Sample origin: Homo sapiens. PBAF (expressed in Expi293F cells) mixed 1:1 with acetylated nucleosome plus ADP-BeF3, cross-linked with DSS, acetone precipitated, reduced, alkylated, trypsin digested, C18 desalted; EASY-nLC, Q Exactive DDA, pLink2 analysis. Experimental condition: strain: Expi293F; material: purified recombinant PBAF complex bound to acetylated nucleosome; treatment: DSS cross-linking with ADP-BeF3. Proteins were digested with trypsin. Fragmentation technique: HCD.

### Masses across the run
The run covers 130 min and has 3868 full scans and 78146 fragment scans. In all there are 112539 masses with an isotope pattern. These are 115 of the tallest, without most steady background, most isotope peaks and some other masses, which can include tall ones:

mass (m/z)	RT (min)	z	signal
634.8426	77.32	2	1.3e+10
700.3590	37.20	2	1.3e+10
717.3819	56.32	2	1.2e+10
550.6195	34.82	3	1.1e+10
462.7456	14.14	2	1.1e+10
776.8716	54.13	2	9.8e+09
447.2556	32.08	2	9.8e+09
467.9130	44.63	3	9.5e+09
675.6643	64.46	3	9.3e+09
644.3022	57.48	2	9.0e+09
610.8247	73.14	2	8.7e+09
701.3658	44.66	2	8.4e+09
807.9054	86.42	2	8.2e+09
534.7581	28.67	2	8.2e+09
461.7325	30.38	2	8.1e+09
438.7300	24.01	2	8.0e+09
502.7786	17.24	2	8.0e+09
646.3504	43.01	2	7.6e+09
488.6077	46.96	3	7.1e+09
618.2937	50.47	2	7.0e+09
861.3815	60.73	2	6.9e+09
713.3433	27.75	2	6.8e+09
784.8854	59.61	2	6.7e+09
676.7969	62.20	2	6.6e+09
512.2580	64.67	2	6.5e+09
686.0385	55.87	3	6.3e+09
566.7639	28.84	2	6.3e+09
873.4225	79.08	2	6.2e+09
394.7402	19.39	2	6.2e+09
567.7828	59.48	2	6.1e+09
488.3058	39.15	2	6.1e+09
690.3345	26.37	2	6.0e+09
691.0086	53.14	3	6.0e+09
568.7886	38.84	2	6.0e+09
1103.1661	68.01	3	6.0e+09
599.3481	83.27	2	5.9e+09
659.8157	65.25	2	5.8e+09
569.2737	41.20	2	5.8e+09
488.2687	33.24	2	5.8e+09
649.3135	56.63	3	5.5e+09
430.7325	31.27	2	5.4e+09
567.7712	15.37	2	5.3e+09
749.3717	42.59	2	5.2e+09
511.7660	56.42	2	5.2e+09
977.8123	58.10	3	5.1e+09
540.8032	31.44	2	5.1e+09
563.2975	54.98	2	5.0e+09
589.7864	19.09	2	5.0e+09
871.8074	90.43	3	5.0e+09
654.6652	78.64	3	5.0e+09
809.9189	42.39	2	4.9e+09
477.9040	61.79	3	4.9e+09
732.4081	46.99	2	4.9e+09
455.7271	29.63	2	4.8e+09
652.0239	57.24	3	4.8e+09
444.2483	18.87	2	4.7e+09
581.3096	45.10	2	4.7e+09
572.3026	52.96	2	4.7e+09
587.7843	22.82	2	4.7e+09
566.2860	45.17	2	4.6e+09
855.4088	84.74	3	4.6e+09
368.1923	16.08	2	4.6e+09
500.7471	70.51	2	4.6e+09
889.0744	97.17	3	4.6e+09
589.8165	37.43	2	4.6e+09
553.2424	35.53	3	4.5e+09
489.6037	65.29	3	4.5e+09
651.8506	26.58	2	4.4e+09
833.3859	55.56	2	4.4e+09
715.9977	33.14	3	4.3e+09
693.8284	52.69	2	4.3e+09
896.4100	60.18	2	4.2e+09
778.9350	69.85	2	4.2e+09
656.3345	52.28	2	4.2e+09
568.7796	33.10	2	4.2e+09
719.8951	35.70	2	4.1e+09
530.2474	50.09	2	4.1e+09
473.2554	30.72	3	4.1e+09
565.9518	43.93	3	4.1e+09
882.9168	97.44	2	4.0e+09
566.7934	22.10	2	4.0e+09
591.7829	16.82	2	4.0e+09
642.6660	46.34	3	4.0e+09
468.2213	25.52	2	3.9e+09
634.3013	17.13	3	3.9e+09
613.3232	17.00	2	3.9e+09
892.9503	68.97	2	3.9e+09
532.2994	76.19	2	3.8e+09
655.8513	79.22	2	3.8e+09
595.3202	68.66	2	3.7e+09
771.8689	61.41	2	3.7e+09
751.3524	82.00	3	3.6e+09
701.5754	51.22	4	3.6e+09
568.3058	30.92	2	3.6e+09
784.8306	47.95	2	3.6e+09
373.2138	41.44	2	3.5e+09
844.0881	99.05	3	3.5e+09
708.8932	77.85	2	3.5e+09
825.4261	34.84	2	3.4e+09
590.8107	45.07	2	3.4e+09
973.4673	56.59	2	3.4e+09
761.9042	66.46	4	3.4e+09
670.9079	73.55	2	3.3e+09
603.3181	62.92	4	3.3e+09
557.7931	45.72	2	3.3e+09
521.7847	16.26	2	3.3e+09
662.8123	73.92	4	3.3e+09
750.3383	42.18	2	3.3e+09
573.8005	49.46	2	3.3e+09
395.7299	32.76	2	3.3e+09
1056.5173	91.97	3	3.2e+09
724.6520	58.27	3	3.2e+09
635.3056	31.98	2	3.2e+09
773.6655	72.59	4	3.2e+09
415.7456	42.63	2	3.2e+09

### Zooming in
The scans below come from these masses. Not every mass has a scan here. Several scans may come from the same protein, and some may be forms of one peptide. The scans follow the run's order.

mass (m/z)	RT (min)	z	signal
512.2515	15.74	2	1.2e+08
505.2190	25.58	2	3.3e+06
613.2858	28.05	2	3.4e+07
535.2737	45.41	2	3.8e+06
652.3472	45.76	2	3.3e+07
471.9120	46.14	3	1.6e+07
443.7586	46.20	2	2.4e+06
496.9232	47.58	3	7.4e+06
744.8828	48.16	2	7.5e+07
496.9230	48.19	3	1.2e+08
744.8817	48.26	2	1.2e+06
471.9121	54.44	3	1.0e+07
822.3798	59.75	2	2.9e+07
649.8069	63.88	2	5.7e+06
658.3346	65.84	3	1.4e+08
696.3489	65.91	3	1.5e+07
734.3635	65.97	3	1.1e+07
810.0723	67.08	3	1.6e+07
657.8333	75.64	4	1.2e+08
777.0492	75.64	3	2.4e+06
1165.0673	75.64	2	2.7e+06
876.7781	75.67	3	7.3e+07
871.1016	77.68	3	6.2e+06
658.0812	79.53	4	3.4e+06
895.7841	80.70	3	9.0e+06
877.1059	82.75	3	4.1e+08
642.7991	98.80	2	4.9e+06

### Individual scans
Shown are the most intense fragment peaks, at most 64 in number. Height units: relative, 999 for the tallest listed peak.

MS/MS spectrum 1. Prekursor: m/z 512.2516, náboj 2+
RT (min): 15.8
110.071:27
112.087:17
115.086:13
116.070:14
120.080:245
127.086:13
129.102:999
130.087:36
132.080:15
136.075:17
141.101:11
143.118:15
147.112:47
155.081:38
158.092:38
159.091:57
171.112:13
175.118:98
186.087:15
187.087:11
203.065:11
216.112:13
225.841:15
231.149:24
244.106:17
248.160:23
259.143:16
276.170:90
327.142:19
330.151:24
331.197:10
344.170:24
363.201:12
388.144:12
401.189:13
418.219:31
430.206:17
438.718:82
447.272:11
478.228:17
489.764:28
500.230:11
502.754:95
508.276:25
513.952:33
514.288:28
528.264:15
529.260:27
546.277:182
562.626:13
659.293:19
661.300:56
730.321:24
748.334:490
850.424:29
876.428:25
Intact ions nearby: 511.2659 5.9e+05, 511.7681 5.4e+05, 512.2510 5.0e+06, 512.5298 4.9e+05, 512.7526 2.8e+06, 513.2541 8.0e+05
Identified fragments: 112.087 = imm R-NH3, 120.080 = imm F, 158.092 = y(1)-NH3, 159.091 = imm W, 175.118 = y(1), 186.087 = internal QG, 203.065 = internal SD, 216.112 = internal GW-CO, 244.106 = internal GW, 259.143 = b(2)-NH3, 276.170 = b(2), 344.170 = y(2)-NH3, 363.201 = b(3), 388.144 = internal SDQG, 401.189 = y(3)-NH3, 418.219 = y(3), 430.206 = y(7)-NH3 2+, 438.718 = y(7) 2+, 478.228 = b(4), 528.264 = y(4)-H2O, 546.277 = y(4), 661.300 = y(5), 730.321 = y(6)-H2O, 748.334 = y(6), 876.428 = y(7)
Best candidate: FKSDQGWR
Match confidence: secure, 99%
Could also be: n/a
Source protein: SWI/SNF complex subunit SMARCC2 (SMARCC2, Q8TAQ2)

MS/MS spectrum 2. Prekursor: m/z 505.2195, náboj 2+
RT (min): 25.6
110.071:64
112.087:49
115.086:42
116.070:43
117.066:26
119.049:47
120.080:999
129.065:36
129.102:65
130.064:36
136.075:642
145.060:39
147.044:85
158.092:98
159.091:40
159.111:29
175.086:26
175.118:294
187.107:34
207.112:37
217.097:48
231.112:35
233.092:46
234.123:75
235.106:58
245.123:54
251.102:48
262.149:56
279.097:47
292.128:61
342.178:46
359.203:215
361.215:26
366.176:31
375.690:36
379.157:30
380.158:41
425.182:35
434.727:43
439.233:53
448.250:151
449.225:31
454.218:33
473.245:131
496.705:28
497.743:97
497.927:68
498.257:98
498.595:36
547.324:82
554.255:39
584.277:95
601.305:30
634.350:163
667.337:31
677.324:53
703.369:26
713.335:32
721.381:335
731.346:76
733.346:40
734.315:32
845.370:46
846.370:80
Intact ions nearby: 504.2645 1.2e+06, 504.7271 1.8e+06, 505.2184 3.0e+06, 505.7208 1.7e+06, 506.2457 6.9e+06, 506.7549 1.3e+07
Identified fragments: 112.087 = imm R-NH3, 120.080 = imm F, 136.075 = imm Y, 158.092 = y(1)-NH3, 175.118 = y(1), 245.123 = y(2)-NH3, 251.102 = a(2), 262.149 = y(2), 279.097 = b(2), 342.178 = y(3)-NH3, 359.203 = y(3), 366.176 = y(6) 2+, 473.245 = y(4), 496.705 = precursor-NH3 2+, 584.277 = y(5), 713.335 = y(6)-H2O, 731.346 = y(6), 846.370 = y(7)
Best candidate: YDFQ[-17.0265]NPSR
Match confidence: favoured, 65%
Could also be: n/a
Source protein: SWI/SNF complex subunit SMARCC2 (SMARCC2, Q8TAQ2), if the peptide is right

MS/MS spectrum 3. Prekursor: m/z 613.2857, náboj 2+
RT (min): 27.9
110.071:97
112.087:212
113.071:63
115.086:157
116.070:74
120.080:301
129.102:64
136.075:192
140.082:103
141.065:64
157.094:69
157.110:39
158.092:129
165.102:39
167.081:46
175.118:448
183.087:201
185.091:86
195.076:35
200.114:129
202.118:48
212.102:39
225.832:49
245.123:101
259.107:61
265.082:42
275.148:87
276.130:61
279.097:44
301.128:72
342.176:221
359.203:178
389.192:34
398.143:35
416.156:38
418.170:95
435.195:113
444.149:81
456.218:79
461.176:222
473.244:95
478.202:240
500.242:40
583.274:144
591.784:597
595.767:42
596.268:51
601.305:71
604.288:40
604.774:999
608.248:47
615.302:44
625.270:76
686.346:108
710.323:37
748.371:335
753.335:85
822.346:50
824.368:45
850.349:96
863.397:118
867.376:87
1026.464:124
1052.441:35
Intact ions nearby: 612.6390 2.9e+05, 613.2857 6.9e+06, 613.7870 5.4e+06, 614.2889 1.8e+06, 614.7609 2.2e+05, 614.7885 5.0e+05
Identified fragments: 112.087 = imm R-NH3, 120.080 = imm F, 136.075 = imm Y, 157.110 = y(1)-H2O, 158.092 = y(1)-NH3, 167.081 = internal PS-H2O, 175.118 = y(1), 185.091 = internal PS, 200.114 = b(1), 212.102 = internal NP, 245.123 = y(2)-NH3, 279.097 = internal YD, 342.176 = y(3)-NH3, 359.203 = y(3), 456.218 = y(4)-NH3, 461.176 = b(3)-NH3, 473.244 = y(4), 478.202 = b(3), 601.305 = y(5), 604.288 = precursor-H2O 2+, 604.774 = precursor-NH3 2+, 608.248 = b(4)-NH3, 625.270 = b(4), 748.371 = y(6), 753.335 = b(5), 850.349 = b(6)-NH3, 863.397 = y(7), 867.376 = b(6), 1026.464 = y(8)
Best candidate: [+43.0058]-RYDFQNPSR
Match confidence: probable, 90%
Could also be: n/a
Source protein: SWI/SNF complex subunit SMARCC2 (SMARCC2, Q8TAQ2)

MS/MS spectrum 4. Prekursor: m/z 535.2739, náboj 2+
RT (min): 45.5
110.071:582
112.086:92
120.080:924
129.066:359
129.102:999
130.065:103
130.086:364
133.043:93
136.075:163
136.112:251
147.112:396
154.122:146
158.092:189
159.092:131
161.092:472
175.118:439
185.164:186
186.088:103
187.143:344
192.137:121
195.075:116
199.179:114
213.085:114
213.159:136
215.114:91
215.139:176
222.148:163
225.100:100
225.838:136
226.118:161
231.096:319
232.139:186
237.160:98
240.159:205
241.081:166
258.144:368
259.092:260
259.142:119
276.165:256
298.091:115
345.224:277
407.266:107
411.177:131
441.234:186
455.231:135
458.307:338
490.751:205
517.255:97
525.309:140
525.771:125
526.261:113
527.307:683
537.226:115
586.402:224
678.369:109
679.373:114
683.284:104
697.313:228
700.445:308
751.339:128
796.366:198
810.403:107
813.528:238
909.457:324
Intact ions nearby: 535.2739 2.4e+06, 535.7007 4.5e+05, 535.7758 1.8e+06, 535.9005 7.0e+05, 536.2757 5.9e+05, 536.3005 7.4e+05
Identified fragments: 110.071 = imm H, 129.066 = b(2), 133.043 = imm C(cam), 158.092 = a(3), 161.092 = y(2), 186.088 = b(3), 455.231 = b(9) 2+, 490.751 = b(10) 2+, 526.261 = precursor-H2O 2+, 683.284 = b(7), 796.366 = b(8), 909.457 = b(9)
Best candidate: AGGSLC[+57.0215]HILAA
Match confidence: secure, 98%
Could also be: n/a
Source protein: SWI/SNF complex subunit SMARCC2 (SMARCC2, Q8TAQ2)

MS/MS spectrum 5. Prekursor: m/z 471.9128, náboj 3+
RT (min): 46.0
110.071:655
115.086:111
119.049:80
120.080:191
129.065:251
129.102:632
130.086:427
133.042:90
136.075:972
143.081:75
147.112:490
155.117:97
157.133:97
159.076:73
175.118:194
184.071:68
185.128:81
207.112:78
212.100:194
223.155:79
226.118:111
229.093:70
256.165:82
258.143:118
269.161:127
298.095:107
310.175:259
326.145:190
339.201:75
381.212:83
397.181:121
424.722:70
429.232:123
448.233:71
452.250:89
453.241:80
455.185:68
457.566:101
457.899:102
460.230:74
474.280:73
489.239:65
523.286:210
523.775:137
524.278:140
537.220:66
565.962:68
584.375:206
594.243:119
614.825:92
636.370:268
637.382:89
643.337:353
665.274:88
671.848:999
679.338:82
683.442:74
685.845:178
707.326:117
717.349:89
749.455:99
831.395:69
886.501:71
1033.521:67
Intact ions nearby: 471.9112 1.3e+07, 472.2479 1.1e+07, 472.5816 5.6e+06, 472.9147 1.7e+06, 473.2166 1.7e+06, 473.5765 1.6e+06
Identified fragments: 110.071 = imm H, 115.086 = internal AA-CO, 129.065 = b(2), 129.102 = y(1)-H2O, 130.086 = y(1)-NH3, 133.042 = imm C(cam), 136.075 = imm Y, 143.081 = internal AA, 147.112 = y(1), 157.133 = internal LA-CO, 184.071 = internal GGS[-18.0106], 185.128 = internal LA, 256.165 = internal LAA, 298.095 = internal C[+57.0215]H, 310.175 = y(2), 381.212 = y(3), 448.233 = y(13) 3+, 452.250 = y(4), 523.286 = y(5), 523.775 = y(9) 2+, 524.278 = y(9) 2+ 13C, 614.825 = y(11) 2+, 636.370 = y(6), 643.337 = y(12) 2+, 665.274 = b(7), 671.848 = y(13) 2+, 749.455 = y(7), 1033.521 = b(11)
Best candidate: AGGS[-18.0106]LC[+57.0215]HILAAAYK
Match confidence: probable, 85%
Could also be: n/a
Source protein: SWI/SNF complex subunit SMARCC2 (SMARCC2, Q8TAQ2)

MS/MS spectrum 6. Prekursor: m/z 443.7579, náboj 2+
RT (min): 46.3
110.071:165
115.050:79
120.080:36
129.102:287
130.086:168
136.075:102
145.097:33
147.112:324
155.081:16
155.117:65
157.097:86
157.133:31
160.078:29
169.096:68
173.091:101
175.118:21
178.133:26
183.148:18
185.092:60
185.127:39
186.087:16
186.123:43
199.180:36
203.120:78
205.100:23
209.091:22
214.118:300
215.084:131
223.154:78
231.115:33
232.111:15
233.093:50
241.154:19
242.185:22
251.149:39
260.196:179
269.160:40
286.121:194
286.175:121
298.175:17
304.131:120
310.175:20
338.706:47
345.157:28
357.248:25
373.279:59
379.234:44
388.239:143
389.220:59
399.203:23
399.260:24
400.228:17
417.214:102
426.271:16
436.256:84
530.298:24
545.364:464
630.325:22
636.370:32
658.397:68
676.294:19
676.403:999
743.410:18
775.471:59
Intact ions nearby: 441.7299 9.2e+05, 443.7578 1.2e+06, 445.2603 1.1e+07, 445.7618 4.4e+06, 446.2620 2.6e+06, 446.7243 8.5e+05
Identified fragments: none made
Best candidate: not identified

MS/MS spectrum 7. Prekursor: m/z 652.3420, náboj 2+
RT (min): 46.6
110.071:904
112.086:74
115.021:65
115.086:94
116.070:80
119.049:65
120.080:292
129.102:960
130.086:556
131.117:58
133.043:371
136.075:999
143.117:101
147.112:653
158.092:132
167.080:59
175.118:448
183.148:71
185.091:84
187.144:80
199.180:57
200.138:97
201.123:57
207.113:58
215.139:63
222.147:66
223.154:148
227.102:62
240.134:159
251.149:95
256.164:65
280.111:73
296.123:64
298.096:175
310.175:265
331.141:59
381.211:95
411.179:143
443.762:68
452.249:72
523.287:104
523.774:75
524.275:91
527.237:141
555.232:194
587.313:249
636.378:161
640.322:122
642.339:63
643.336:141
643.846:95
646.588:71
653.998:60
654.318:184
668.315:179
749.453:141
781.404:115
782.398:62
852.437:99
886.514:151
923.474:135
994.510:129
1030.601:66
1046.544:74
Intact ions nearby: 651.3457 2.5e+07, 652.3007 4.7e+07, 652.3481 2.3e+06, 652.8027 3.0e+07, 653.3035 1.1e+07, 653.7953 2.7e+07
Against scan 5, this peptide measures about 110.05 Da lighter. Recurring here: that scan's y(1), y(2), y(3), y(4), y(5), y(6), y(7) and y(9) 2+. Moved by the same mass: scan 5's b(7) to 555.232 (b(5) here), b(11) to 923.474 (b(9) here).
Identified fragments: 110.071 = imm H, 129.102 = y(1)-H2O, 130.086 = y(1)-NH3, 133.043 = imm C(cam), 136.075 = imm Y, 147.112 = y(1), 201.123 = internal SL, 223.154 = internal HI-CO, 240.134 = b(3)-H2O, 251.149 = internal HI, 256.164 = internal LAA, 298.096 = internal C[+57.0215]H, 310.175 = y(2), 381.211 = y(3), 411.179 = internal LC[+57.0215]H, 443.762 = y(8) 2+, 452.249 = y(4), 523.287 = y(5), 523.774 = y(9) 2+, 524.275 = y(9) 2+ 13C, 527.237 = a(5), 555.232 = b(5), 636.378 = y(6), 640.322 = a(6), 643.336 = precursor-H2O 2+, 668.315 = b(6), 749.453 = y(7), 781.404 = b(7), 852.437 = b(8), 886.514 = y(8), 923.474 = b(9), 994.510 = b(10), 1046.544 = y(9)
Best candidate: GSLC[+57.0215]HILAAAYK
Match confidence: secure, 99%
Could also be: n/a
Source protein: SWI/SNF complex subunit SMARCC2 (SMARCC2, Q8TAQ2)

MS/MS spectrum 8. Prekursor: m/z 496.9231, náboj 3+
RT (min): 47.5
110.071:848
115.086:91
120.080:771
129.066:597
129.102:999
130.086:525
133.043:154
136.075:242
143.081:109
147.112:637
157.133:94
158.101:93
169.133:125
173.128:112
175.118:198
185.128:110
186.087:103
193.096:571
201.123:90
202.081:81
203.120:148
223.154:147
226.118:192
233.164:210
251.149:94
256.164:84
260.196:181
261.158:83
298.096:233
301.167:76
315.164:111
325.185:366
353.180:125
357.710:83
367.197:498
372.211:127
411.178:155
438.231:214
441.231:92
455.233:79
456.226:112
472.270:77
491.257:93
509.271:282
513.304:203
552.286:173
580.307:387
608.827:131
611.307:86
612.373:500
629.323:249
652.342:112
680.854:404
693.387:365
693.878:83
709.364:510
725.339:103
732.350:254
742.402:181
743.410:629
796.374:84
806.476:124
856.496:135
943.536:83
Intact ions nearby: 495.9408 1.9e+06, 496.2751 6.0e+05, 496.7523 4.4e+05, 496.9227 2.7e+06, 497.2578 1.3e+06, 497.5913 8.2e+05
Identified fragments: none made
Best candidate: no confident match

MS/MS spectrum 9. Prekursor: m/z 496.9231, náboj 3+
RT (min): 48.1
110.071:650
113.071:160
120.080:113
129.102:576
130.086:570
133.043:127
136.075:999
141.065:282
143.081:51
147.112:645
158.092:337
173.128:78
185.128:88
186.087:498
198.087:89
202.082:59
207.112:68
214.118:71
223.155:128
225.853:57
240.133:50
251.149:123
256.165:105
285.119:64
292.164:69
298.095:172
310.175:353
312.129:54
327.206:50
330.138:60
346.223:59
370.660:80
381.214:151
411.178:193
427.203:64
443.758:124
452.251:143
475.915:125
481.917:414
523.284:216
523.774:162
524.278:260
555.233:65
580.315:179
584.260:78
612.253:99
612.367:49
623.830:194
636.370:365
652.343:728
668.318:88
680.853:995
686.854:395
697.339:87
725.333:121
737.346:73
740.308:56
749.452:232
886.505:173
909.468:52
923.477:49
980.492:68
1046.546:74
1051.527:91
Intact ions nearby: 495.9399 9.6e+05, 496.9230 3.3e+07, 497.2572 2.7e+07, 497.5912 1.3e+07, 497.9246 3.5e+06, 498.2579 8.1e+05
Relative to scan 5, the neutral mass is about 75.03 Da heavier. The peaks in common include scan 5's y(1), y(2), y(3), y(4), y(5), y(6), y(7) and y(9) 2+. Moved by the same mass, divided by the ion's charge: that scan's b(7) to 740.308, y(11) 2+ to 652.343 (y(12) 2+ here), y(12) 2+ to 680.853 (y(13) 2+ here).
Identified fragments: 110.071 = imm H, 129.102 = y(1)-H2O, 130.086 = y(1)-NH3, 133.043 = imm C(cam), 136.075 = imm Y, 143.081 = internal AA, 147.112 = y(1), 158.092 = a(2), 185.128 = internal LA, 186.087 = b(2), 202.082 = internal GGS, 214.118 = internal AAA, 223.155 = internal HI-CO, 251.149 = internal HI, 256.165 = internal LAA, 292.164 = y(2)-H2O, 298.095 = internal C[+57.0215]H, 310.175 = y(2), 312.129 = b(4)-H2O, 330.138 = b(4), 370.660 = b(7) 2+, 381.214 = y(3), 411.178 = internal LC[+57.0215]H, 427.203 = b(8) 2+, 443.758 = y(8) 2+, 452.251 = y(4), 523.284 = y(5), 523.774 = y(9) 2+, 580.315 = y(10) 2+, 623.830 = y(11) 2+, 636.370 = y(6), 652.343 = y(12) 2+, 680.853 = y(13) 2+, 740.308 = b(7), 749.452 = y(7), 886.505 = y(8), 1046.546 = y(9)
Best candidate: [+57.0215]-AGGSLC[+57.0215]HILAAAYK
Match confidence: probable, 85%
Could also be: n/a
Source protein: SWI/SNF complex subunit SMARCC2 (SMARCC2, Q8TAQ2)

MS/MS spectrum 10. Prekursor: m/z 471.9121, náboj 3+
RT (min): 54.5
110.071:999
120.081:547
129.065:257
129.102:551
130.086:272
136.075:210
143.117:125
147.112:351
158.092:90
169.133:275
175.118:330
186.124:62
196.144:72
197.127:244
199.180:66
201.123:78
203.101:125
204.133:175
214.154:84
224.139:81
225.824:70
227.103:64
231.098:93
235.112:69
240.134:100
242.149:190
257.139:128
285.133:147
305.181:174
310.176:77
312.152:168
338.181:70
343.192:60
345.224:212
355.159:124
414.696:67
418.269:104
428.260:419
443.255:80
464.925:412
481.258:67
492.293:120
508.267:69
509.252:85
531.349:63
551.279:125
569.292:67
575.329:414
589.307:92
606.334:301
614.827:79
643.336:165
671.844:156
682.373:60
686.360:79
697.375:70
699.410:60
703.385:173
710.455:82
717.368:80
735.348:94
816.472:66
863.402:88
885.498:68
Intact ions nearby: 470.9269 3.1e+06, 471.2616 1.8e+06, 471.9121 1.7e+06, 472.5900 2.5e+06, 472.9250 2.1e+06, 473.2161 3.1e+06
Identified fragments: 110.071 = imm H, 129.065 = b(2), 129.102 = y(1)-H2O, 130.086 = y(1)-NH3, 136.075 = imm Y, 147.112 = y(1), 158.092 = a(3), 240.134 = internal GS[-18.0106]L, 310.176 = y(2), 614.827 = y(11) 2+, 643.336 = y(12) 2+, 671.844 = y(13) 2+
Best candidate: AGGS[-18.0106]LC[+57.0215]HILAAAYK
Match confidence: outside chance, 35%
Could also be: n/a
Source protein: SWI/SNF complex subunit SMARCC2 (SMARCC2, Q8TAQ2), if the peptide is right

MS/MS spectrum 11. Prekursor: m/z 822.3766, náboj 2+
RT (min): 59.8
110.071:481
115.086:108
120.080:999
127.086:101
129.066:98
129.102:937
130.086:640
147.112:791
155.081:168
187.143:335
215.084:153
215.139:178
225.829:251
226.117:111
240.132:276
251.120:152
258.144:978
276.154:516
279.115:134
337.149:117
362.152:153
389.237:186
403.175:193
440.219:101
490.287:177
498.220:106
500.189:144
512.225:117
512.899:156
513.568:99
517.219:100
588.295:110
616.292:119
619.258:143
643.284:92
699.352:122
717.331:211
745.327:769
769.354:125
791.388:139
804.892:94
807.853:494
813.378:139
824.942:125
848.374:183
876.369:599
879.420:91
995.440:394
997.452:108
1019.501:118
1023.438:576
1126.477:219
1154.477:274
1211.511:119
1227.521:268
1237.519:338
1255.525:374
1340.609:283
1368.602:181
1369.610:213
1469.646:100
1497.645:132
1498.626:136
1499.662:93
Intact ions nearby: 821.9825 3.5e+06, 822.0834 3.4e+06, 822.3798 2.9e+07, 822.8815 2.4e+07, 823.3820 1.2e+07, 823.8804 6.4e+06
Identified fragments: 120.080 = imm F, 129.102 = y(1)-H2O, 130.086 = y(1)-NH3, 147.112 = y(1), 187.143 = internal TI-CO, 215.139 = internal TI, 251.120 = internal MF-CO, 258.144 = y(2)-H2O, 276.154 = y(2), 279.115 = internal MF, 389.237 = y(3), 403.175 = b(3), 490.287 = y(4), 500.189 = b(4)-NH3, 512.225 = b(8) 2+, 517.219 = b(4), 588.295 = a(5), 616.292 = b(5), 619.258 = b(10)-H2O 2+, 699.352 = y(11) 2+, 717.331 = a(6), 745.327 = b(6), 813.378 = precursor-H2O 2+, 848.374 = a(7), 876.369 = b(7), 995.440 = a(8), 1023.438 = b(8), 1126.477 = a(9), 1154.477 = b(9), 1237.519 = b(10)-H2O, 1255.525 = b(10), 1340.609 = a(11), 1368.602 = b(11), 1369.610 = b(11) 13C, 1497.645 = b(12)
Best candidate: MDRNVEMFMTIEK
Match confidence: secure, 99%
Could also be: n/a
Source protein: SWI/SNF complex subunit SMARCC2 (SMARCC2, Q8TAQ2)

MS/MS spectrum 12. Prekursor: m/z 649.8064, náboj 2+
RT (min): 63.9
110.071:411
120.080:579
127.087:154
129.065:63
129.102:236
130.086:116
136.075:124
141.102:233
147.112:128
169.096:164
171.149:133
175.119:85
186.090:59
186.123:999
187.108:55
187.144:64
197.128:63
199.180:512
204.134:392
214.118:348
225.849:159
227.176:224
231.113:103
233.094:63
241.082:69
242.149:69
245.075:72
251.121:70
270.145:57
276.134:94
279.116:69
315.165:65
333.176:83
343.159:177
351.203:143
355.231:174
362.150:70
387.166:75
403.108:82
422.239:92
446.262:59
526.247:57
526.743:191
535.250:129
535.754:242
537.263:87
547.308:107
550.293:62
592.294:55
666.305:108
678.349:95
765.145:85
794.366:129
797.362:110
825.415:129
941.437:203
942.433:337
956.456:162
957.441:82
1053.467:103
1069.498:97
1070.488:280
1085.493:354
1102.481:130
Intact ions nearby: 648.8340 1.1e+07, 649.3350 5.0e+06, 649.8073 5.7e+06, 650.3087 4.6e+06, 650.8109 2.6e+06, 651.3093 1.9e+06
Identified fragments: 120.080 = imm F, 129.102 = y(1)-H2O, 130.086 = y(1)-NH3, 147.112 = y(1), 186.123 = a(2), 214.118 = b(2), 315.165 = a(3), 333.176 = y(2), 343.159 = b(3), 446.262 = y(3), 547.308 = y(4), 678.349 = y(5), 825.415 = y(6), 956.456 = y(7), 1085.493 = y(8)
Best candidate: NVEMFMTIE[+57.0215]K
Match confidence: uncertain, 40%
Could also be: NVEMFMTIEK[+57.0215] (outside chance, 35%)
Source protein: SWI/SNF complex subunit SMARCC2 (SMARCC2, Q8TAQ2), if the peptide is right

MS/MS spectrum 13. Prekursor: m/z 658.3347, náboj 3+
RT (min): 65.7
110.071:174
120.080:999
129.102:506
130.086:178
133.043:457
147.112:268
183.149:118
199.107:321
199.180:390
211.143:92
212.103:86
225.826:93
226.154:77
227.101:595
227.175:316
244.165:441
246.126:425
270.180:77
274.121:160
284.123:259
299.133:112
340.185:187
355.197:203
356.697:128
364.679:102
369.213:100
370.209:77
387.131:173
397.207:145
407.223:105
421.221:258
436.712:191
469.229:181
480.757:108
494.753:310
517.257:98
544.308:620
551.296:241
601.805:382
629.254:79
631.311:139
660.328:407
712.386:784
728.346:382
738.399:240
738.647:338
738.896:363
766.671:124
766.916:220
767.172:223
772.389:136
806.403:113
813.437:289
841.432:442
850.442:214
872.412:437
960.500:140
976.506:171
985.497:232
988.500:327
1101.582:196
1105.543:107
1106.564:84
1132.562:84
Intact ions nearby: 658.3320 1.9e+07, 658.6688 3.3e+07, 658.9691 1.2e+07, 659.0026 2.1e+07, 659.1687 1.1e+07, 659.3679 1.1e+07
Identified fragments: 120.080 = imm F, 129.102 = y(1)-H2O, 130.086 = y(1)-NH3, 133.043 = a(1), 147.112 = y(1), 199.107 = internal PE-CO, 212.103 = internal PN, 226.154 = y(2)-H2O, 227.101 = internal PE, 244.165 = y(2), 246.126 = a(2), 274.121 = b(2), 340.185 = internal PEI, 355.197 = y(3)-H2O, 356.697 = y(6) 2+, 364.679 = b(6) 2+, 387.131 = internal C[+57.0215]PE, 421.221 = b(7) 2+, 436.712 = y(7) 2+, 469.229 = internal PEIE, 494.753 = b(8) 2+, 517.257 = b(4), 551.296 = b(9) 2+, 631.311 = b(10) 2+, 712.386 = y(6), 728.346 = b(6), 813.437 = a(7), 841.432 = b(7), 850.442 = y(14) 2+, 872.412 = y(7), 960.500 = a(8), 985.497 = y(8), 988.500 = b(8), 1101.582 = b(9), 1132.562 = y(9)
Best candidate: C[+57.0215]LSRPNIFLC[+57.0215]PEIEPK
Match confidence: secure, 99%
Could also be: n/a
Source protein: SWI/SNF complex subunit SMARCC2 (SMARCC2, Q8TAQ2)

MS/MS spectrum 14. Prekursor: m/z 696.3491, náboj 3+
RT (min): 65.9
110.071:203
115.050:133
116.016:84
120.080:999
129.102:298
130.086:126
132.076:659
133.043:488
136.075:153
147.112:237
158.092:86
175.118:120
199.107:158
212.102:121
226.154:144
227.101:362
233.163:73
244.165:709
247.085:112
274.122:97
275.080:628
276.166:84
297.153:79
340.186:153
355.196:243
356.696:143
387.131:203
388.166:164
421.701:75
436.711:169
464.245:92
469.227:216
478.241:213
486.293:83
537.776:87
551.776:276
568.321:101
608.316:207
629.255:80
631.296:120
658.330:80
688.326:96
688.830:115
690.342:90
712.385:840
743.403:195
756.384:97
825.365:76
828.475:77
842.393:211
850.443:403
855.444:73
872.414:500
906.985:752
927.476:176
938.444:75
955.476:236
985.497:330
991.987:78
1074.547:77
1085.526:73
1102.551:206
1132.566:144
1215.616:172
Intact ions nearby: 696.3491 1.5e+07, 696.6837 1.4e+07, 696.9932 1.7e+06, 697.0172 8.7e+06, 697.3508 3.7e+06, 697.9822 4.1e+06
Compared with scan 13, the neutral mass is about 114.04 Da heavier. Recurring here: scan 13's y(2), y(6), y(6) 2+, y(7), y(7) 2+, y(8), y(9) and y(14) 2+. Shifted by that mass, divided by the ion's charge: that scan's b(2) to 388.166 (b(3) here), b(4) to 631.296 (b(5) here), b(6) to 842.393 (b(7) here), b(6) 2+ to 421.701 (b(7) 2+ here), b(7) to 955.476 (b(8) here).
Identified fragments: 120.080 = imm F, 129.102 = y(1)-H2O, 130.086 = y(1)-NH3, 133.043 = imm C(cam), 147.112 = y(1), 199.107 = internal PE-CO, 212.102 = internal PN, 226.154 = y(2)-H2O, 227.101 = internal PE, 244.165 = y(2), 247.085 = a(2), 274.122 = internal C[+57.0215]L, 275.080 = b(2), 340.186 = internal PEI, 355.196 = y(3)-H2O, 356.696 = y(6) 2+, 387.131 = internal C[+57.0215]PE, 388.166 = b(3), 421.701 = b(7) 2+, 436.711 = y(7) 2+, 469.227 = internal PEIE, 478.241 = b(8) 2+, 486.293 = y(4), 551.776 = b(9) 2+, 608.316 = b(10) 2+, 631.296 = b(5), 688.326 = b(11) 2+, 688.830 = b(11) 2+ 13C, 690.342 = precursor-H2O 3+, 712.385 = y(6), 825.365 = b(7)-NH3, 842.393 = b(7), 850.443 = y(14) 2+, 872.414 = y(7), 906.985 = y(15) 2+, 927.476 = a(8), 938.444 = b(8)-NH3, 955.476 = b(8), 985.497 = y(8), 1074.547 = a(9), 1085.526 = b(9)-NH3, 1102.551 = b(9), 1132.566 = y(9), 1215.616 = b(10)
Best candidate: NC[+57.0215]LSRPNIFLC[+57.0215]PEIEPK
Match confidence: secure, 99%
Could also be: n/a
Source protein: SWI/SNF complex subunit SMARCC2 (SMARCC2, Q8TAQ2)

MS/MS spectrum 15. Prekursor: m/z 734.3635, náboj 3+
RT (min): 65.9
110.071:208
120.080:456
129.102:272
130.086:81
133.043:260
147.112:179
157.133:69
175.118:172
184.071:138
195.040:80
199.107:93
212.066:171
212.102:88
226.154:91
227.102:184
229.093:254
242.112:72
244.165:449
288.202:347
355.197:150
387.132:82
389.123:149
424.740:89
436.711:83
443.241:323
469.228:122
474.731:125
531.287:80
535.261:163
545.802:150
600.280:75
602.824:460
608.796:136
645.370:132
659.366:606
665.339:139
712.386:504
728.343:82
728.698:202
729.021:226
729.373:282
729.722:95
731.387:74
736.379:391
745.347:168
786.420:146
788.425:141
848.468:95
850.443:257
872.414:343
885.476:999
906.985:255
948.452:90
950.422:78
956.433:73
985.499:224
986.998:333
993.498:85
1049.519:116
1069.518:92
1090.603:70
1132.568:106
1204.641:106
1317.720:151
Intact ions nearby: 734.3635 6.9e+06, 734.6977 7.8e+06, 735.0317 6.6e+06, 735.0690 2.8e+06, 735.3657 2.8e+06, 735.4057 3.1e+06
Against scan 14, the neutral mass is about 114.04 Da heavier. Shared peaks include that scan's y(2), y(6), y(7), y(7) 2+, y(8), y(9), y(14) 2+ and y(15) 2+. Shifted by that mass, divided by the ion's charge: scan 14's b(2) to 389.123 (b(3) here), b(7) to 956.433 (b(8) here), b(8) to 1069.518 (b(9) here), b(8) 2+ to 535.261 (b(9) 2+ here), b(9) 2+ to 608.796 (b(10) 2+ here).
Identified fragments: 120.080 = imm F, 129.102 = y(1)-H2O, 130.086 = y(1)-NH3, 133.043 = imm C(cam), 147.112 = y(1), 199.107 = internal PE-CO, 212.066 = b(2)-NH3, 212.102 = internal PN, 226.154 = y(2)-H2O, 227.102 = internal PE, 229.093 = b(2), 244.165 = y(2), 355.197 = y(3)-H2O, 387.132 = internal C[+57.0215]PE, 389.123 = b(3), 436.711 = y(7) 2+, 469.228 = internal PEIE, 535.261 = b(9) 2+, 600.280 = b(10)-NH3 2+, 608.796 = b(10) 2+, 665.339 = b(11) 2+, 712.386 = y(6), 850.443 = y(14) 2+, 872.414 = y(7), 906.985 = y(15) 2+, 956.433 = b(8), 985.499 = y(8), 986.998 = y(16) 2+, 1069.518 = b(9), 1132.568 = y(9)
Best candidate: NNC[+57.0215]LSRPNIFLC[+57.0215]PEIEPK
Match confidence: secure, 99%
Could also be: n/a
Source protein: SWI/SNF complex subunit SMARCC2 (SMARCC2, Q8TAQ2)

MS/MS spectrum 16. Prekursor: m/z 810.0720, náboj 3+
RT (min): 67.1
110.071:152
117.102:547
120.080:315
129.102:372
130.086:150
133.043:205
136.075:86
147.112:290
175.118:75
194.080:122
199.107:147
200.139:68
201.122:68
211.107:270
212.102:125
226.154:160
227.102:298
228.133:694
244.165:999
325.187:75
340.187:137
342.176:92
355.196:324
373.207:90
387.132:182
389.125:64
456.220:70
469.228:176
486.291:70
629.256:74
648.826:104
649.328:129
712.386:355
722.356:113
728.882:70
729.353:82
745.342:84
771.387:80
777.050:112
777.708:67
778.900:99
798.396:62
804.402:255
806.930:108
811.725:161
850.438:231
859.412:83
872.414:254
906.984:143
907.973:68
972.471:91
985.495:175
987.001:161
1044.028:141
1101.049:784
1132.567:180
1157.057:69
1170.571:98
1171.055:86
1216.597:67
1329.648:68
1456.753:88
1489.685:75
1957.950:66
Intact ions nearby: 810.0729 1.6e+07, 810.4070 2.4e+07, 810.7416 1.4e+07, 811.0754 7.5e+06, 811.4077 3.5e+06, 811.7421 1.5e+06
Relative to scan 15, the neutral mass is about 227.13 Da heavier. Recurring here: scan 15's y(2), y(6), y(7), y(8), y(9), y(14) 2+, y(15) 2+ and y(16) 2+. Moved by the same mass, divided by the ion's charge: scan 15's b(2) to 456.220 (b(4) here), b(9) 2+ to 648.826 (b(11) 2+ here), b(10) 2+ to 722.356 (b(12) 2+ here), b(11) 2+ to 778.900 (b(13) 2+ here).
Identified fragments: 120.080 = imm F, 129.102 = y(1)-H2O, 130.086 = y(1)-NH3, 133.043 = imm C(cam), 147.112 = y(1), 199.107 = internal PE-CO, 200.139 = a(2), 201.122 = internal LS, 211.107 = b(2)-NH3, 212.102 = internal PN, 226.154 = y(2)-H2O, 227.102 = internal PE, 228.133 = b(2), 244.165 = y(2), 325.187 = internal PNI, 340.187 = internal PEI, 342.176 = b(3), 355.196 = y(3)-H2O, 373.207 = y(3), 387.132 = internal C[+57.0215]PE, 389.125 = internal NNC[+57.0215], 456.220 = b(4), 469.228 = internal PEIE, 486.291 = y(4), 648.826 = b(11) 2+, 649.328 = b(11) 2+ 13C, 712.386 = y(6), 722.356 = b(12) 2+, 728.882 = y(12) 2+, 777.050 = y(19) 3+, 778.900 = b(13) 2+, 804.402 = precursor-NH3 3+, 806.930 = y(13) 2+, 850.438 = y(14) 2+, 872.414 = y(7), 906.984 = y(15) 2+, 972.471 = b(8), 985.495 = y(8), 987.001 = y(16) 2+, 1044.028 = y(17) 2+, 1101.049 = y(18) 2+, 1132.567 = y(9), 1456.753 = y(12)
Best candidate: VQNNC[+57.0215]LSRPNIFLC[+57.0215]PEIEPK
Match confidence: secure, 99%
Could also be: n/a
Source protein: SWI/SNF complex subunit SMARCC2 (SMARCC2, Q8TAQ2)

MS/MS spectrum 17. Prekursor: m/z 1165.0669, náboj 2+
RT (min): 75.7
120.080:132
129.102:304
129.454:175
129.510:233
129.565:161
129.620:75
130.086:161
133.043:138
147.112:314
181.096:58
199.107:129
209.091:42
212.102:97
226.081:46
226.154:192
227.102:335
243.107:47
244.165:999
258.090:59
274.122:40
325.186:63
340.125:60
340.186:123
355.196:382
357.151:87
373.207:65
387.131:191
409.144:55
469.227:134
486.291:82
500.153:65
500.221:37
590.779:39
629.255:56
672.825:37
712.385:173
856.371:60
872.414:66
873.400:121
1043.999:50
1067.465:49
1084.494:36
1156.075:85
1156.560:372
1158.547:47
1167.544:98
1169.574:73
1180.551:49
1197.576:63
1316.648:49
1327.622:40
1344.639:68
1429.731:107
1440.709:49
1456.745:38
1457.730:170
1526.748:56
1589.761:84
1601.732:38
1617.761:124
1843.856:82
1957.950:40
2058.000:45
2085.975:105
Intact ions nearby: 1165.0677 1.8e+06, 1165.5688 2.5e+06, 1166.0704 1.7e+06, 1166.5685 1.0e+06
Against scan 16, the neutral mass is about 99.07 Da lighter. The peaks in common include scan 16's y(1), y(2), y(3), y(4), y(6), y(7) and y(12). Shifted by that mass, divided by the ion's charge: that scan's b(3) to 243.107 (b(2) here), b(4) to 357.151 (b(3) here), b(8) to 873.400 (b(7) here), b(12) 2+ to 672.825 (b(11) 2+ here).
Identified fragments: 120.080 = imm F, 129.102 = y(1)-H2O, 130.086 = y(1)-NH3, 133.043 = imm C(cam), 147.112 = y(1), 199.107 = internal PE-CO, 209.091 = internal PE-H2O, 212.102 = internal PN, 226.081 = b(2)-NH3, 226.154 = y(2)-H2O, 227.102 = internal PE, 243.107 = b(2), 244.165 = y(2), 258.090 = internal C[+57.0215]P, 274.122 = internal C[+57.0215]L, 325.186 = internal PNI, 340.125 = b(3)-NH3, 340.186 = internal PEI, 355.196 = y(3)-H2O, 357.151 = b(3), 373.207 = y(3), 387.131 = internal C[+57.0215]PE, 469.227 = internal PEIE, 486.291 = y(4), 500.153 = b(4)-NH3, 590.779 = b(10)-NH3 2+, 672.825 = b(11) 2+, 712.385 = y(6), 856.371 = b(7)-NH3, 872.414 = y(7), 873.400 = b(7), 1067.465 = b(9)-NH3, 1084.494 = b(9), 1156.075 = precursor-H2O 2+, 1156.560 = precursor-NH3 2+, 1169.574 = a(10), 1180.551 = b(10)-NH3, 1197.576 = b(10), 1316.648 = a(11), 1327.622 = b(11)-NH3, 1344.639 = b(11), 1429.731 = a(12), 1440.709 = b(12)-NH3, 1456.745 = y(12), 1457.730 = b(12), 1589.761 = a(13), 1617.761 = b(13), 1843.856 = b(15), 2085.975 = b(17)
Best candidate: QNNC[+57.0215]LSRPNIFLC[+57.0215]PEIEPK
Match confidence: secure, 99%
Could also be: n/a
Source protein: SWI/SNF complex subunit SMARCC2 (SMARCC2, Q8TAQ2)

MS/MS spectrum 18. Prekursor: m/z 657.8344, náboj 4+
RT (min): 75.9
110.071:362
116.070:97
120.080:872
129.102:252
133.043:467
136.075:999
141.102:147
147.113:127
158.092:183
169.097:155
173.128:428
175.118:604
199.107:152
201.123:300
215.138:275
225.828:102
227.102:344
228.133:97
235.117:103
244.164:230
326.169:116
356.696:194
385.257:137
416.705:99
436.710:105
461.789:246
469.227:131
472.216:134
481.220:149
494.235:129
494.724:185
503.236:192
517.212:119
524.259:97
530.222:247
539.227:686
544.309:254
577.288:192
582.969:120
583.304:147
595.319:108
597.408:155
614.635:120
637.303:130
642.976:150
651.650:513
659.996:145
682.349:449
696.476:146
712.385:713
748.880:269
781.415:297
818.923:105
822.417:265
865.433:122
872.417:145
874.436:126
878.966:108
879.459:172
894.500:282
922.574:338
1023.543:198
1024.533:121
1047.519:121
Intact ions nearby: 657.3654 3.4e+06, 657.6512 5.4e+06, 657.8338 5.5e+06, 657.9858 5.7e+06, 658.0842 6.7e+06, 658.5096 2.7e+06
Against scan 16, this peptide measures about 200.11 Da heavier. Shared peaks include scan 16's y(1), y(2), y(6) and y(7). Moved by the same mass, divided by the ion's charge: that scan's b(11) 2+ to 748.880 (b(13) 2+ here), b(12) 2+ to 822.417 (b(14) 2+ here), b(13) 2+ to 878.966 (b(15) 2+ here).
Identified fragments: 120.080 = imm F, 129.102 = y(1)-H2O, 133.043 = imm C(cam), 147.113 = y(1), 173.128 = a(2), 201.123 = b(2), 244.164 = y(2), 356.696 = y(6) 2+, 436.710 = y(7) 2+, 469.227 = internal PEIE, 712.385 = y(6), 748.880 = b(13) 2+, 822.417 = b(14) 2+, 872.417 = y(7), 878.966 = b(15) 2+
Best candidate: SLVQNNC[+57.0215]LSRPNIFLC[+57.0215]PEIEPK
Match confidence: probable, 90%
Could also be: n/a
Source protein: SWI/SNF complex subunit SMARCC2 (SMARCC2, Q8TAQ2)

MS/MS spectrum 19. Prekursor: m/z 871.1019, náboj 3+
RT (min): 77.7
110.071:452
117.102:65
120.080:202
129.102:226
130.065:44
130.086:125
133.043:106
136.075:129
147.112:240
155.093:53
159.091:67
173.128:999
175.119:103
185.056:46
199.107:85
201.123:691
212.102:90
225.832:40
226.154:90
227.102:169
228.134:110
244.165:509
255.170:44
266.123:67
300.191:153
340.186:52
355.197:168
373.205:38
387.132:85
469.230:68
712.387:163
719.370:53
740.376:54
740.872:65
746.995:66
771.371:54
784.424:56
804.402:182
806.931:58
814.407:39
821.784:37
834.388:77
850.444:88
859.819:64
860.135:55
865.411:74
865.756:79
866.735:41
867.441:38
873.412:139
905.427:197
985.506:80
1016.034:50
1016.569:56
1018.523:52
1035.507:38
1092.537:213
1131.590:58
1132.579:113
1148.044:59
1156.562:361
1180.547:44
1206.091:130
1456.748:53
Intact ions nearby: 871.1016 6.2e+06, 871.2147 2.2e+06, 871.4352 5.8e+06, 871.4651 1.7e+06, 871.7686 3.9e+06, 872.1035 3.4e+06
Against scan 18, the neutral mass is about 17.02 Da lighter. The peaks in common include scan 18's b(2), y(1), y(2) and y(6). Moved by the same mass, divided by the ion's charge: that scan's b(13) 2+ to 740.376.
Identified fragments: 120.080 = imm F, 129.102 = y(1)-H2O, 130.086 = y(1)-NH3, 133.043 = imm C(cam), 147.112 = y(1), 173.128 = a(2), 199.107 = internal PE-CO, 201.123 = b(2), 212.102 = internal PN, 226.154 = y(2)-H2O, 227.102 = internal PE, 228.134 = internal VQ, 244.165 = y(2), 300.191 = b(3), 340.186 = internal PEI, 355.197 = y(3)-H2O, 373.205 = y(3), 387.132 = internal C[+57.0215]PE, 469.230 = internal PEIE, 712.387 = y(6), 740.376 = b(13) 2+, 740.872 = b(13) 2+ 13C, 771.371 = y(19) 3+, 804.402 = y(20) 3+, 806.931 = y(13) 2+, 850.444 = y(14) 2+, 985.506 = y(8), 1035.507 = y(17) 2+, 1092.537 = y(18) 2+, 1132.579 = y(9), 1148.044 = y(19)-NH3 2+, 1156.562 = y(19) 2+, 1206.091 = y(20) 2+, 1456.748 = y(12)
Best candidate: SLVQNN[-17.0265]C[+57.0215]LSRPNIFLC[+57.0215]PEIEPK
Match confidence: favoured, 65%
Could also be: SLVQN[-17.0265]NC[+57.0215]LSRPNIFLC[+57.0215]PEIEPK (outside chance, 5%)
Source protein: SWI/SNF complex subunit SMARCC2 (SMARCC2, Q8TAQ2), if the peptide is right

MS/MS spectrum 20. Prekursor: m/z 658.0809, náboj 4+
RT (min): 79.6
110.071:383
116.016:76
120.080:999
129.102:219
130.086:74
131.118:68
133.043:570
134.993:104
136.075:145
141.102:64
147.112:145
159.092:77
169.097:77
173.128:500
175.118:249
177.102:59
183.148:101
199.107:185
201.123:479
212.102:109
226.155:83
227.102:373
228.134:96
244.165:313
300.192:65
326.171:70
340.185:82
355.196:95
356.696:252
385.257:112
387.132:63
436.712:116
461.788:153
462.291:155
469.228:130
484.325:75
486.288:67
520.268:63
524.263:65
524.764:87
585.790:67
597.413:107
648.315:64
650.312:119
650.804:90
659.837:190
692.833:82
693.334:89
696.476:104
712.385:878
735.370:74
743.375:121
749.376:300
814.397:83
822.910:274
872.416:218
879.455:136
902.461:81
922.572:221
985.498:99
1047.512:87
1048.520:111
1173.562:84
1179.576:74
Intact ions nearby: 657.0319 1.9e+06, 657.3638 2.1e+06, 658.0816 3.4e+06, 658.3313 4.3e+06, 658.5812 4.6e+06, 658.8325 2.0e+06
Identified fragments: 120.080 = imm F, 129.102 = y(1)-H2O, 130.086 = y(1)-NH3, 133.043 = imm C(cam), 147.112 = y(1), 173.128 = a(2), 199.107 = internal PE-CO, 201.123 = b(2), 212.102 = internal PN, 226.155 = y(2)-H2O, 227.102 = internal PE, 228.134 = internal VQ, 244.165 = y(2), 300.192 = b(3), 340.185 = internal PEI, 355.196 = y(3)-H2O, 356.696 = y(6) 2+, 387.132 = internal C[+57.0215]PE, 436.712 = y(7) 2+, 469.228 = internal PEIE, 486.288 = y(4), 692.833 = b(12) 2+, 693.334 = b(12) 2+ 13C, 712.385 = y(6), 749.376 = b(13) 2+, 814.397 = b(14)-NH3 2+, 822.910 = b(14) 2+, 872.416 = y(7), 879.455 = b(15) 2+, 985.498 = y(8), 1173.562 = b(10)
Best candidate: SLVQNN[+0.9840]C[+57.0215]LSRPNIFLC[+57.0215]PEIEPK
Match confidence: uncertain, 45%
Could also be: SLVQN[+0.9840]NC[+57.0215]LSRPNIFLC[+57.0215]PEIEPK (uncertain, 40%); SLVQNNC[+57.0215]LSRPN[+0.9840]IFLC[+57.0215]PEIEPK (outside chance, 10%)
Source protein: SWI/SNF complex subunit SMARCC2 (SMARCC2, Q8TAQ2)

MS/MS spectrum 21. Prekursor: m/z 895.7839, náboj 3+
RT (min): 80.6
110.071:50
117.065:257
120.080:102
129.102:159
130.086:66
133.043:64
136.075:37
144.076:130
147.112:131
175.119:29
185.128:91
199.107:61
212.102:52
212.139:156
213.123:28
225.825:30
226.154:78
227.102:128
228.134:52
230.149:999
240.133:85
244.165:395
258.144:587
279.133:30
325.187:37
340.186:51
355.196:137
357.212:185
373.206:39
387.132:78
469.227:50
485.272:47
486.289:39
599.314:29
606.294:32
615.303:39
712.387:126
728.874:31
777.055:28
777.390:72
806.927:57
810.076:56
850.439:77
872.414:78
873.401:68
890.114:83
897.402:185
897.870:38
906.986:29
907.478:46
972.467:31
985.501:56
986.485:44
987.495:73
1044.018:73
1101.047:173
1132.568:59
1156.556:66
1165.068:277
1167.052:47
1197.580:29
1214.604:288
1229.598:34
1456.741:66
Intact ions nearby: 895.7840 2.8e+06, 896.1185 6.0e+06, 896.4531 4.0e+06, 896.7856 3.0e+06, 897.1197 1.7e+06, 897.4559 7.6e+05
Compared with scan 18, this peptide measures about 57.02 Da heavier. Shared peaks include scan 18's y(1), y(2), y(6) and y(7). Shifted by that mass, divided by the ion's charge: that scan's b(2) to 258.144, b(13) 2+ to 777.390, b(15) 2+ to 907.478.
Identified fragments: 117.065 = a(1), 120.080 = imm F, 129.102 = y(1)-H2O, 130.086 = y(1)-NH3, 133.043 = imm C(cam), 147.112 = y(1), 199.107 = internal PE-CO, 212.102 = internal PN, 226.154 = y(2)-H2O, 227.102 = internal PE, 228.134 = internal VQ, 230.149 = a(2), 240.133 = b(2)-H2O, 244.165 = y(2), 258.144 = b(2), 325.187 = internal PNI, 340.186 = internal PEI, 355.196 = y(3)-H2O, 357.212 = b(3), 373.206 = y(3), 387.132 = internal C[+57.0215]PE, 469.227 = internal PEIE, 485.272 = b(4), 486.289 = y(4), 599.314 = b(5), 606.294 = b(10)-H2O 2+, 615.303 = b(10) 2+, 712.387 = y(6), 728.874 = y(12) 2+, 777.055 = y(19) 3+, 777.390 = b(13) 2+, 806.927 = y(13) 2+, 810.076 = y(20) 3+, 850.439 = y(14) 2+, 872.414 = y(7), 890.114 = precursor-NH3 3+, 906.986 = y(15) 2+, 907.478 = b(15) 2+, 985.501 = y(8), 986.485 = b(8), 987.495 = b(16) 2+, 1044.018 = y(17) 2+, 1101.047 = y(18) 2+, 1132.568 = y(9), 1156.556 = y(19)-NH3 2+, 1165.068 = y(19) 2+, 1214.604 = y(20) 2+, 1229.598 = b(10), 1456.741 = y(12)
Best candidate: [+57.0215]-SLVQNNC[+57.0215]LSRPNIFLC[+57.0215]PEIEPK
Match confidence: favoured, 70%
Could also be: n/a
Source protein: SWI/SNF complex subunit SMARCC2 (SMARCC2, Q8TAQ2), if the peptide is right

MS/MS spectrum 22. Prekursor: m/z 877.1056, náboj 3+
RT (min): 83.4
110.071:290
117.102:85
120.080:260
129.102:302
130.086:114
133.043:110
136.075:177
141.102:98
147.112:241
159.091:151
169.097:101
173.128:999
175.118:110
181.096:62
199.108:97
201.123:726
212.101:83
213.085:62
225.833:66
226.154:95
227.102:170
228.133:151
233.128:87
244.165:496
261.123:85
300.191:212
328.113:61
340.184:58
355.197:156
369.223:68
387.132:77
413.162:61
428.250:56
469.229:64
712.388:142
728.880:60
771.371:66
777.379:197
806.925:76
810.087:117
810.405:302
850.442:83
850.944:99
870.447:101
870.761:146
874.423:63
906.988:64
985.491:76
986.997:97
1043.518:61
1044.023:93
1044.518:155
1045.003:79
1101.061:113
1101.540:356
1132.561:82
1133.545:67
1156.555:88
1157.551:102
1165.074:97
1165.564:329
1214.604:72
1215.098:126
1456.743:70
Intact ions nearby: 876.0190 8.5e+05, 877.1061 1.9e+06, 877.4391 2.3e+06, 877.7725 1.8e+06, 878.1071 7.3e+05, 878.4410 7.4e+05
Relative to scan 18, the neutral mass is about 0.99 Da heavier. Recurring here: that scan's b(2), y(1), y(2) and y(6).
Identified fragments: 120.080 = imm F, 129.102 = y(1)-H2O, 130.086 = y(1)-NH3, 133.043 = imm C(cam), 147.112 = y(1), 173.128 = a(2), 199.108 = internal PE-CO, 201.123 = b(2), 212.101 = internal PN, 226.154 = y(2)-H2O, 227.102 = internal PE, 228.133 = internal VQ, 244.165 = y(2), 300.191 = b(3), 340.184 = internal PEI, 355.197 = y(3)-H2O, 387.132 = internal C[+57.0215]PE, 428.250 = b(4), 469.229 = internal PEIE, 712.388 = y(6), 728.880 = y(12) 2+, 777.379 = y(19) 3+, 806.925 = y(13) 2+, 810.405 = y(20) 3+, 850.442 = y(14) 2+, 850.944 = y(14) 2+ 13C, 870.447 = b(15)-H2O 2+, 906.988 = y(15) 2+, 985.491 = y(8), 986.997 = y(16) 2+, 1044.518 = y(17) 2+, 1101.540 = y(18) 2+, 1132.561 = y(9), 1156.555 = b(10)-NH3, 1157.551 = b(10)-NH3 13C, 1165.564 = y(19) 2+, 1215.098 = y(20) 2+, 1456.743 = y(12)
Best candidate: SLVQNN[+0.9840]C[+57.0215]LSRPNIFLC[+57.0215]PEIEPK
Match confidence: uncertain, 55%
Could also be: SLVQN[+0.9840]NC[+57.0215]LSRPNIFLC[+57.0215]PEIEPK (uncertain, 45%)
Source protein: SWI/SNF complex subunit SMARCC2 (SMARCC2, Q8TAQ2)

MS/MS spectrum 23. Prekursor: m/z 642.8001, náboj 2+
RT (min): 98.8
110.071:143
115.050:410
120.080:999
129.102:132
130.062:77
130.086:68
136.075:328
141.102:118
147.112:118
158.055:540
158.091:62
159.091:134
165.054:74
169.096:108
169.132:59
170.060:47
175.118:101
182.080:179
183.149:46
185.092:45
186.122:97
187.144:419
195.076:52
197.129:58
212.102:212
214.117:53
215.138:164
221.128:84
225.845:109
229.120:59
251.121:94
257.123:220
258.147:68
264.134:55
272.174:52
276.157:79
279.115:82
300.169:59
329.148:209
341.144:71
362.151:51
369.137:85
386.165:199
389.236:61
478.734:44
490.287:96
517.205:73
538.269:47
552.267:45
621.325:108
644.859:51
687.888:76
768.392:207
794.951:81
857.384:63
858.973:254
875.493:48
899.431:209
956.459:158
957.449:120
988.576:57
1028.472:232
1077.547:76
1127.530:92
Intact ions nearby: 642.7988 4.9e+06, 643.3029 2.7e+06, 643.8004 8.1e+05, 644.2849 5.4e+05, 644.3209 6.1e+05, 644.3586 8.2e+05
Against scan 11, the neutral mass is about 359.15 Da lighter. Recurring here: that scan's y(1), y(2), y(3) and y(4). Shifted by that mass: that scan's b(6) to 386.165 (b(3) here), b(7) to 517.205 (b(4) here).
Identified fragments: 120.080 = imm F, 129.102 = y(1)-H2O, 130.062 = a(1), 130.086 = y(1)-NH3, 147.112 = y(1), 158.055 = b(1), 187.144 = internal TI-CO, 197.129 = internal TI-H2O, 215.138 = internal TI, 251.121 = internal MF-CO, 257.123 = b(2), 258.147 = y(2)-H2O, 276.157 = y(2), 279.115 = internal MF, 369.137 = b(3)-NH3, 386.165 = b(3), 389.236 = y(3), 490.287 = y(4), 517.205 = b(4), 621.325 = y(5), 768.392 = y(6), 899.431 = y(7), 1028.472 = y(8)
Best candidate: [+43.0058]-NVEMFMTIEK
Match confidence: probable, 90%
Could also be: n/a
Source protein: SWI/SNF complex subunit SMARCC2 (SMARCC2, Q8TAQ2)

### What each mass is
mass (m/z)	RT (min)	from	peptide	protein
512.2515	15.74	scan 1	FKSDQGWR	SMARCC2
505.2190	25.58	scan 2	YDFQ[-17.0265]NPSR (uncertain)	SMARCC2, if the peptide is right
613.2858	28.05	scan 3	[+43.0058]-RYDFQNPSR	SMARCC2
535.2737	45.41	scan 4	AGGSLC[+57.0215]HILAA	SMARCC2
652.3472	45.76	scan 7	GSLC[+57.0215]HILAAAYK	SMARCC2
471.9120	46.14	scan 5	AGGS[-18.0106]LC[+57.0215]HILAAAYK	SMARCC2
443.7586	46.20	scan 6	unknown	-
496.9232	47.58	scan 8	unknown	-
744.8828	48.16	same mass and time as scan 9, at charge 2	[+57.0215]-AGGSLC[+57.0215]HILAAAYK	SMARCC2
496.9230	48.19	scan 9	[+57.0215]-AGGSLC[+57.0215]HILAAAYK	SMARCC2
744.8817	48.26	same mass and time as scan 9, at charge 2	[+57.0215]-AGGSLC[+57.0215]HILAAAYK	SMARCC2
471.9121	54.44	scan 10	AGGS[-18.0106]LC[+57.0215]HILAAAYK (only a guess)	SMARCC2, if the peptide is right
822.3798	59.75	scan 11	MDRNVEMFMTIEK	SMARCC2
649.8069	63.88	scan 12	NVEMFMTIE[+57.0215]K (only a guess)	SMARCC2, if the peptide is right
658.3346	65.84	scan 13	C[+57.0215]LSRPNIFLC[+57.0215]PEIEPK	SMARCC2
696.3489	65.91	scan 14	NC[+57.0215]LSRPNIFLC[+57.0215]PEIEPK	SMARCC2
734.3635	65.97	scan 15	NNC[+57.0215]LSRPNIFLC[+57.0215]PEIEPK	SMARCC2
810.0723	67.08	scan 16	VQNNC[+57.0215]LSRPNIFLC[+57.0215]PEIEPK	SMARCC2
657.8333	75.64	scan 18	SLVQNNC[+57.0215]LSRPNIFLC[+57.0215]PEIEPK	SMARCC2
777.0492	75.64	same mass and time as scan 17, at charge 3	QNNC[+57.0215]LSRPNIFLC[+57.0215]PEIEPK	SMARCC2
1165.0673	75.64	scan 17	QNNC[+57.0215]LSRPNIFLC[+57.0215]PEIEPK	SMARCC2
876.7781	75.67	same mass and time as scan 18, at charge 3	SLVQNNC[+57.0215]LSRPNIFLC[+57.0215]PEIEPK	SMARCC2
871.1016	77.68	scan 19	SLVQNN[-17.0265]C[+57.0215]LSRPNIFLC[+57.0215]PEIEPK (uncertain)	SMARCC2, if the peptide is right
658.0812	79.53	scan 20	SLVQNN[+0.9840]C[+57.0215]LSRPNIFLC[+57.0215]PEIEPK (site uncertain)	SMARCC2
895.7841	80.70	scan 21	[+57.0215]-SLVQNNC[+57.0215]LSRPNIFLC[+57.0215]PEIEPK (uncertain)	SMARCC2, if the peptide is right
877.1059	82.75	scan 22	SLVQNN[+0.9840]C[+57.0215]LSRPNIFLC[+57.0215]PEIEPK (site uncertain)	SMARCC2
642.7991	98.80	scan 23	[+43.0058]-NVEMFMTIEK	SMARCC2

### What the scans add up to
- Scans 1, 3, 4, 5, 7, 9, 11, 13, 14, 15, 16, 17, 18, 20, 22 and 23: 13 peptides of SWI/SNF complex subunit SMARCC2 (SMARCC2, Q8TAQ2). These scans cover residues 86-151 of its 1214 residues. Scans 2, 10, 12, 19 and 21 may belong here too.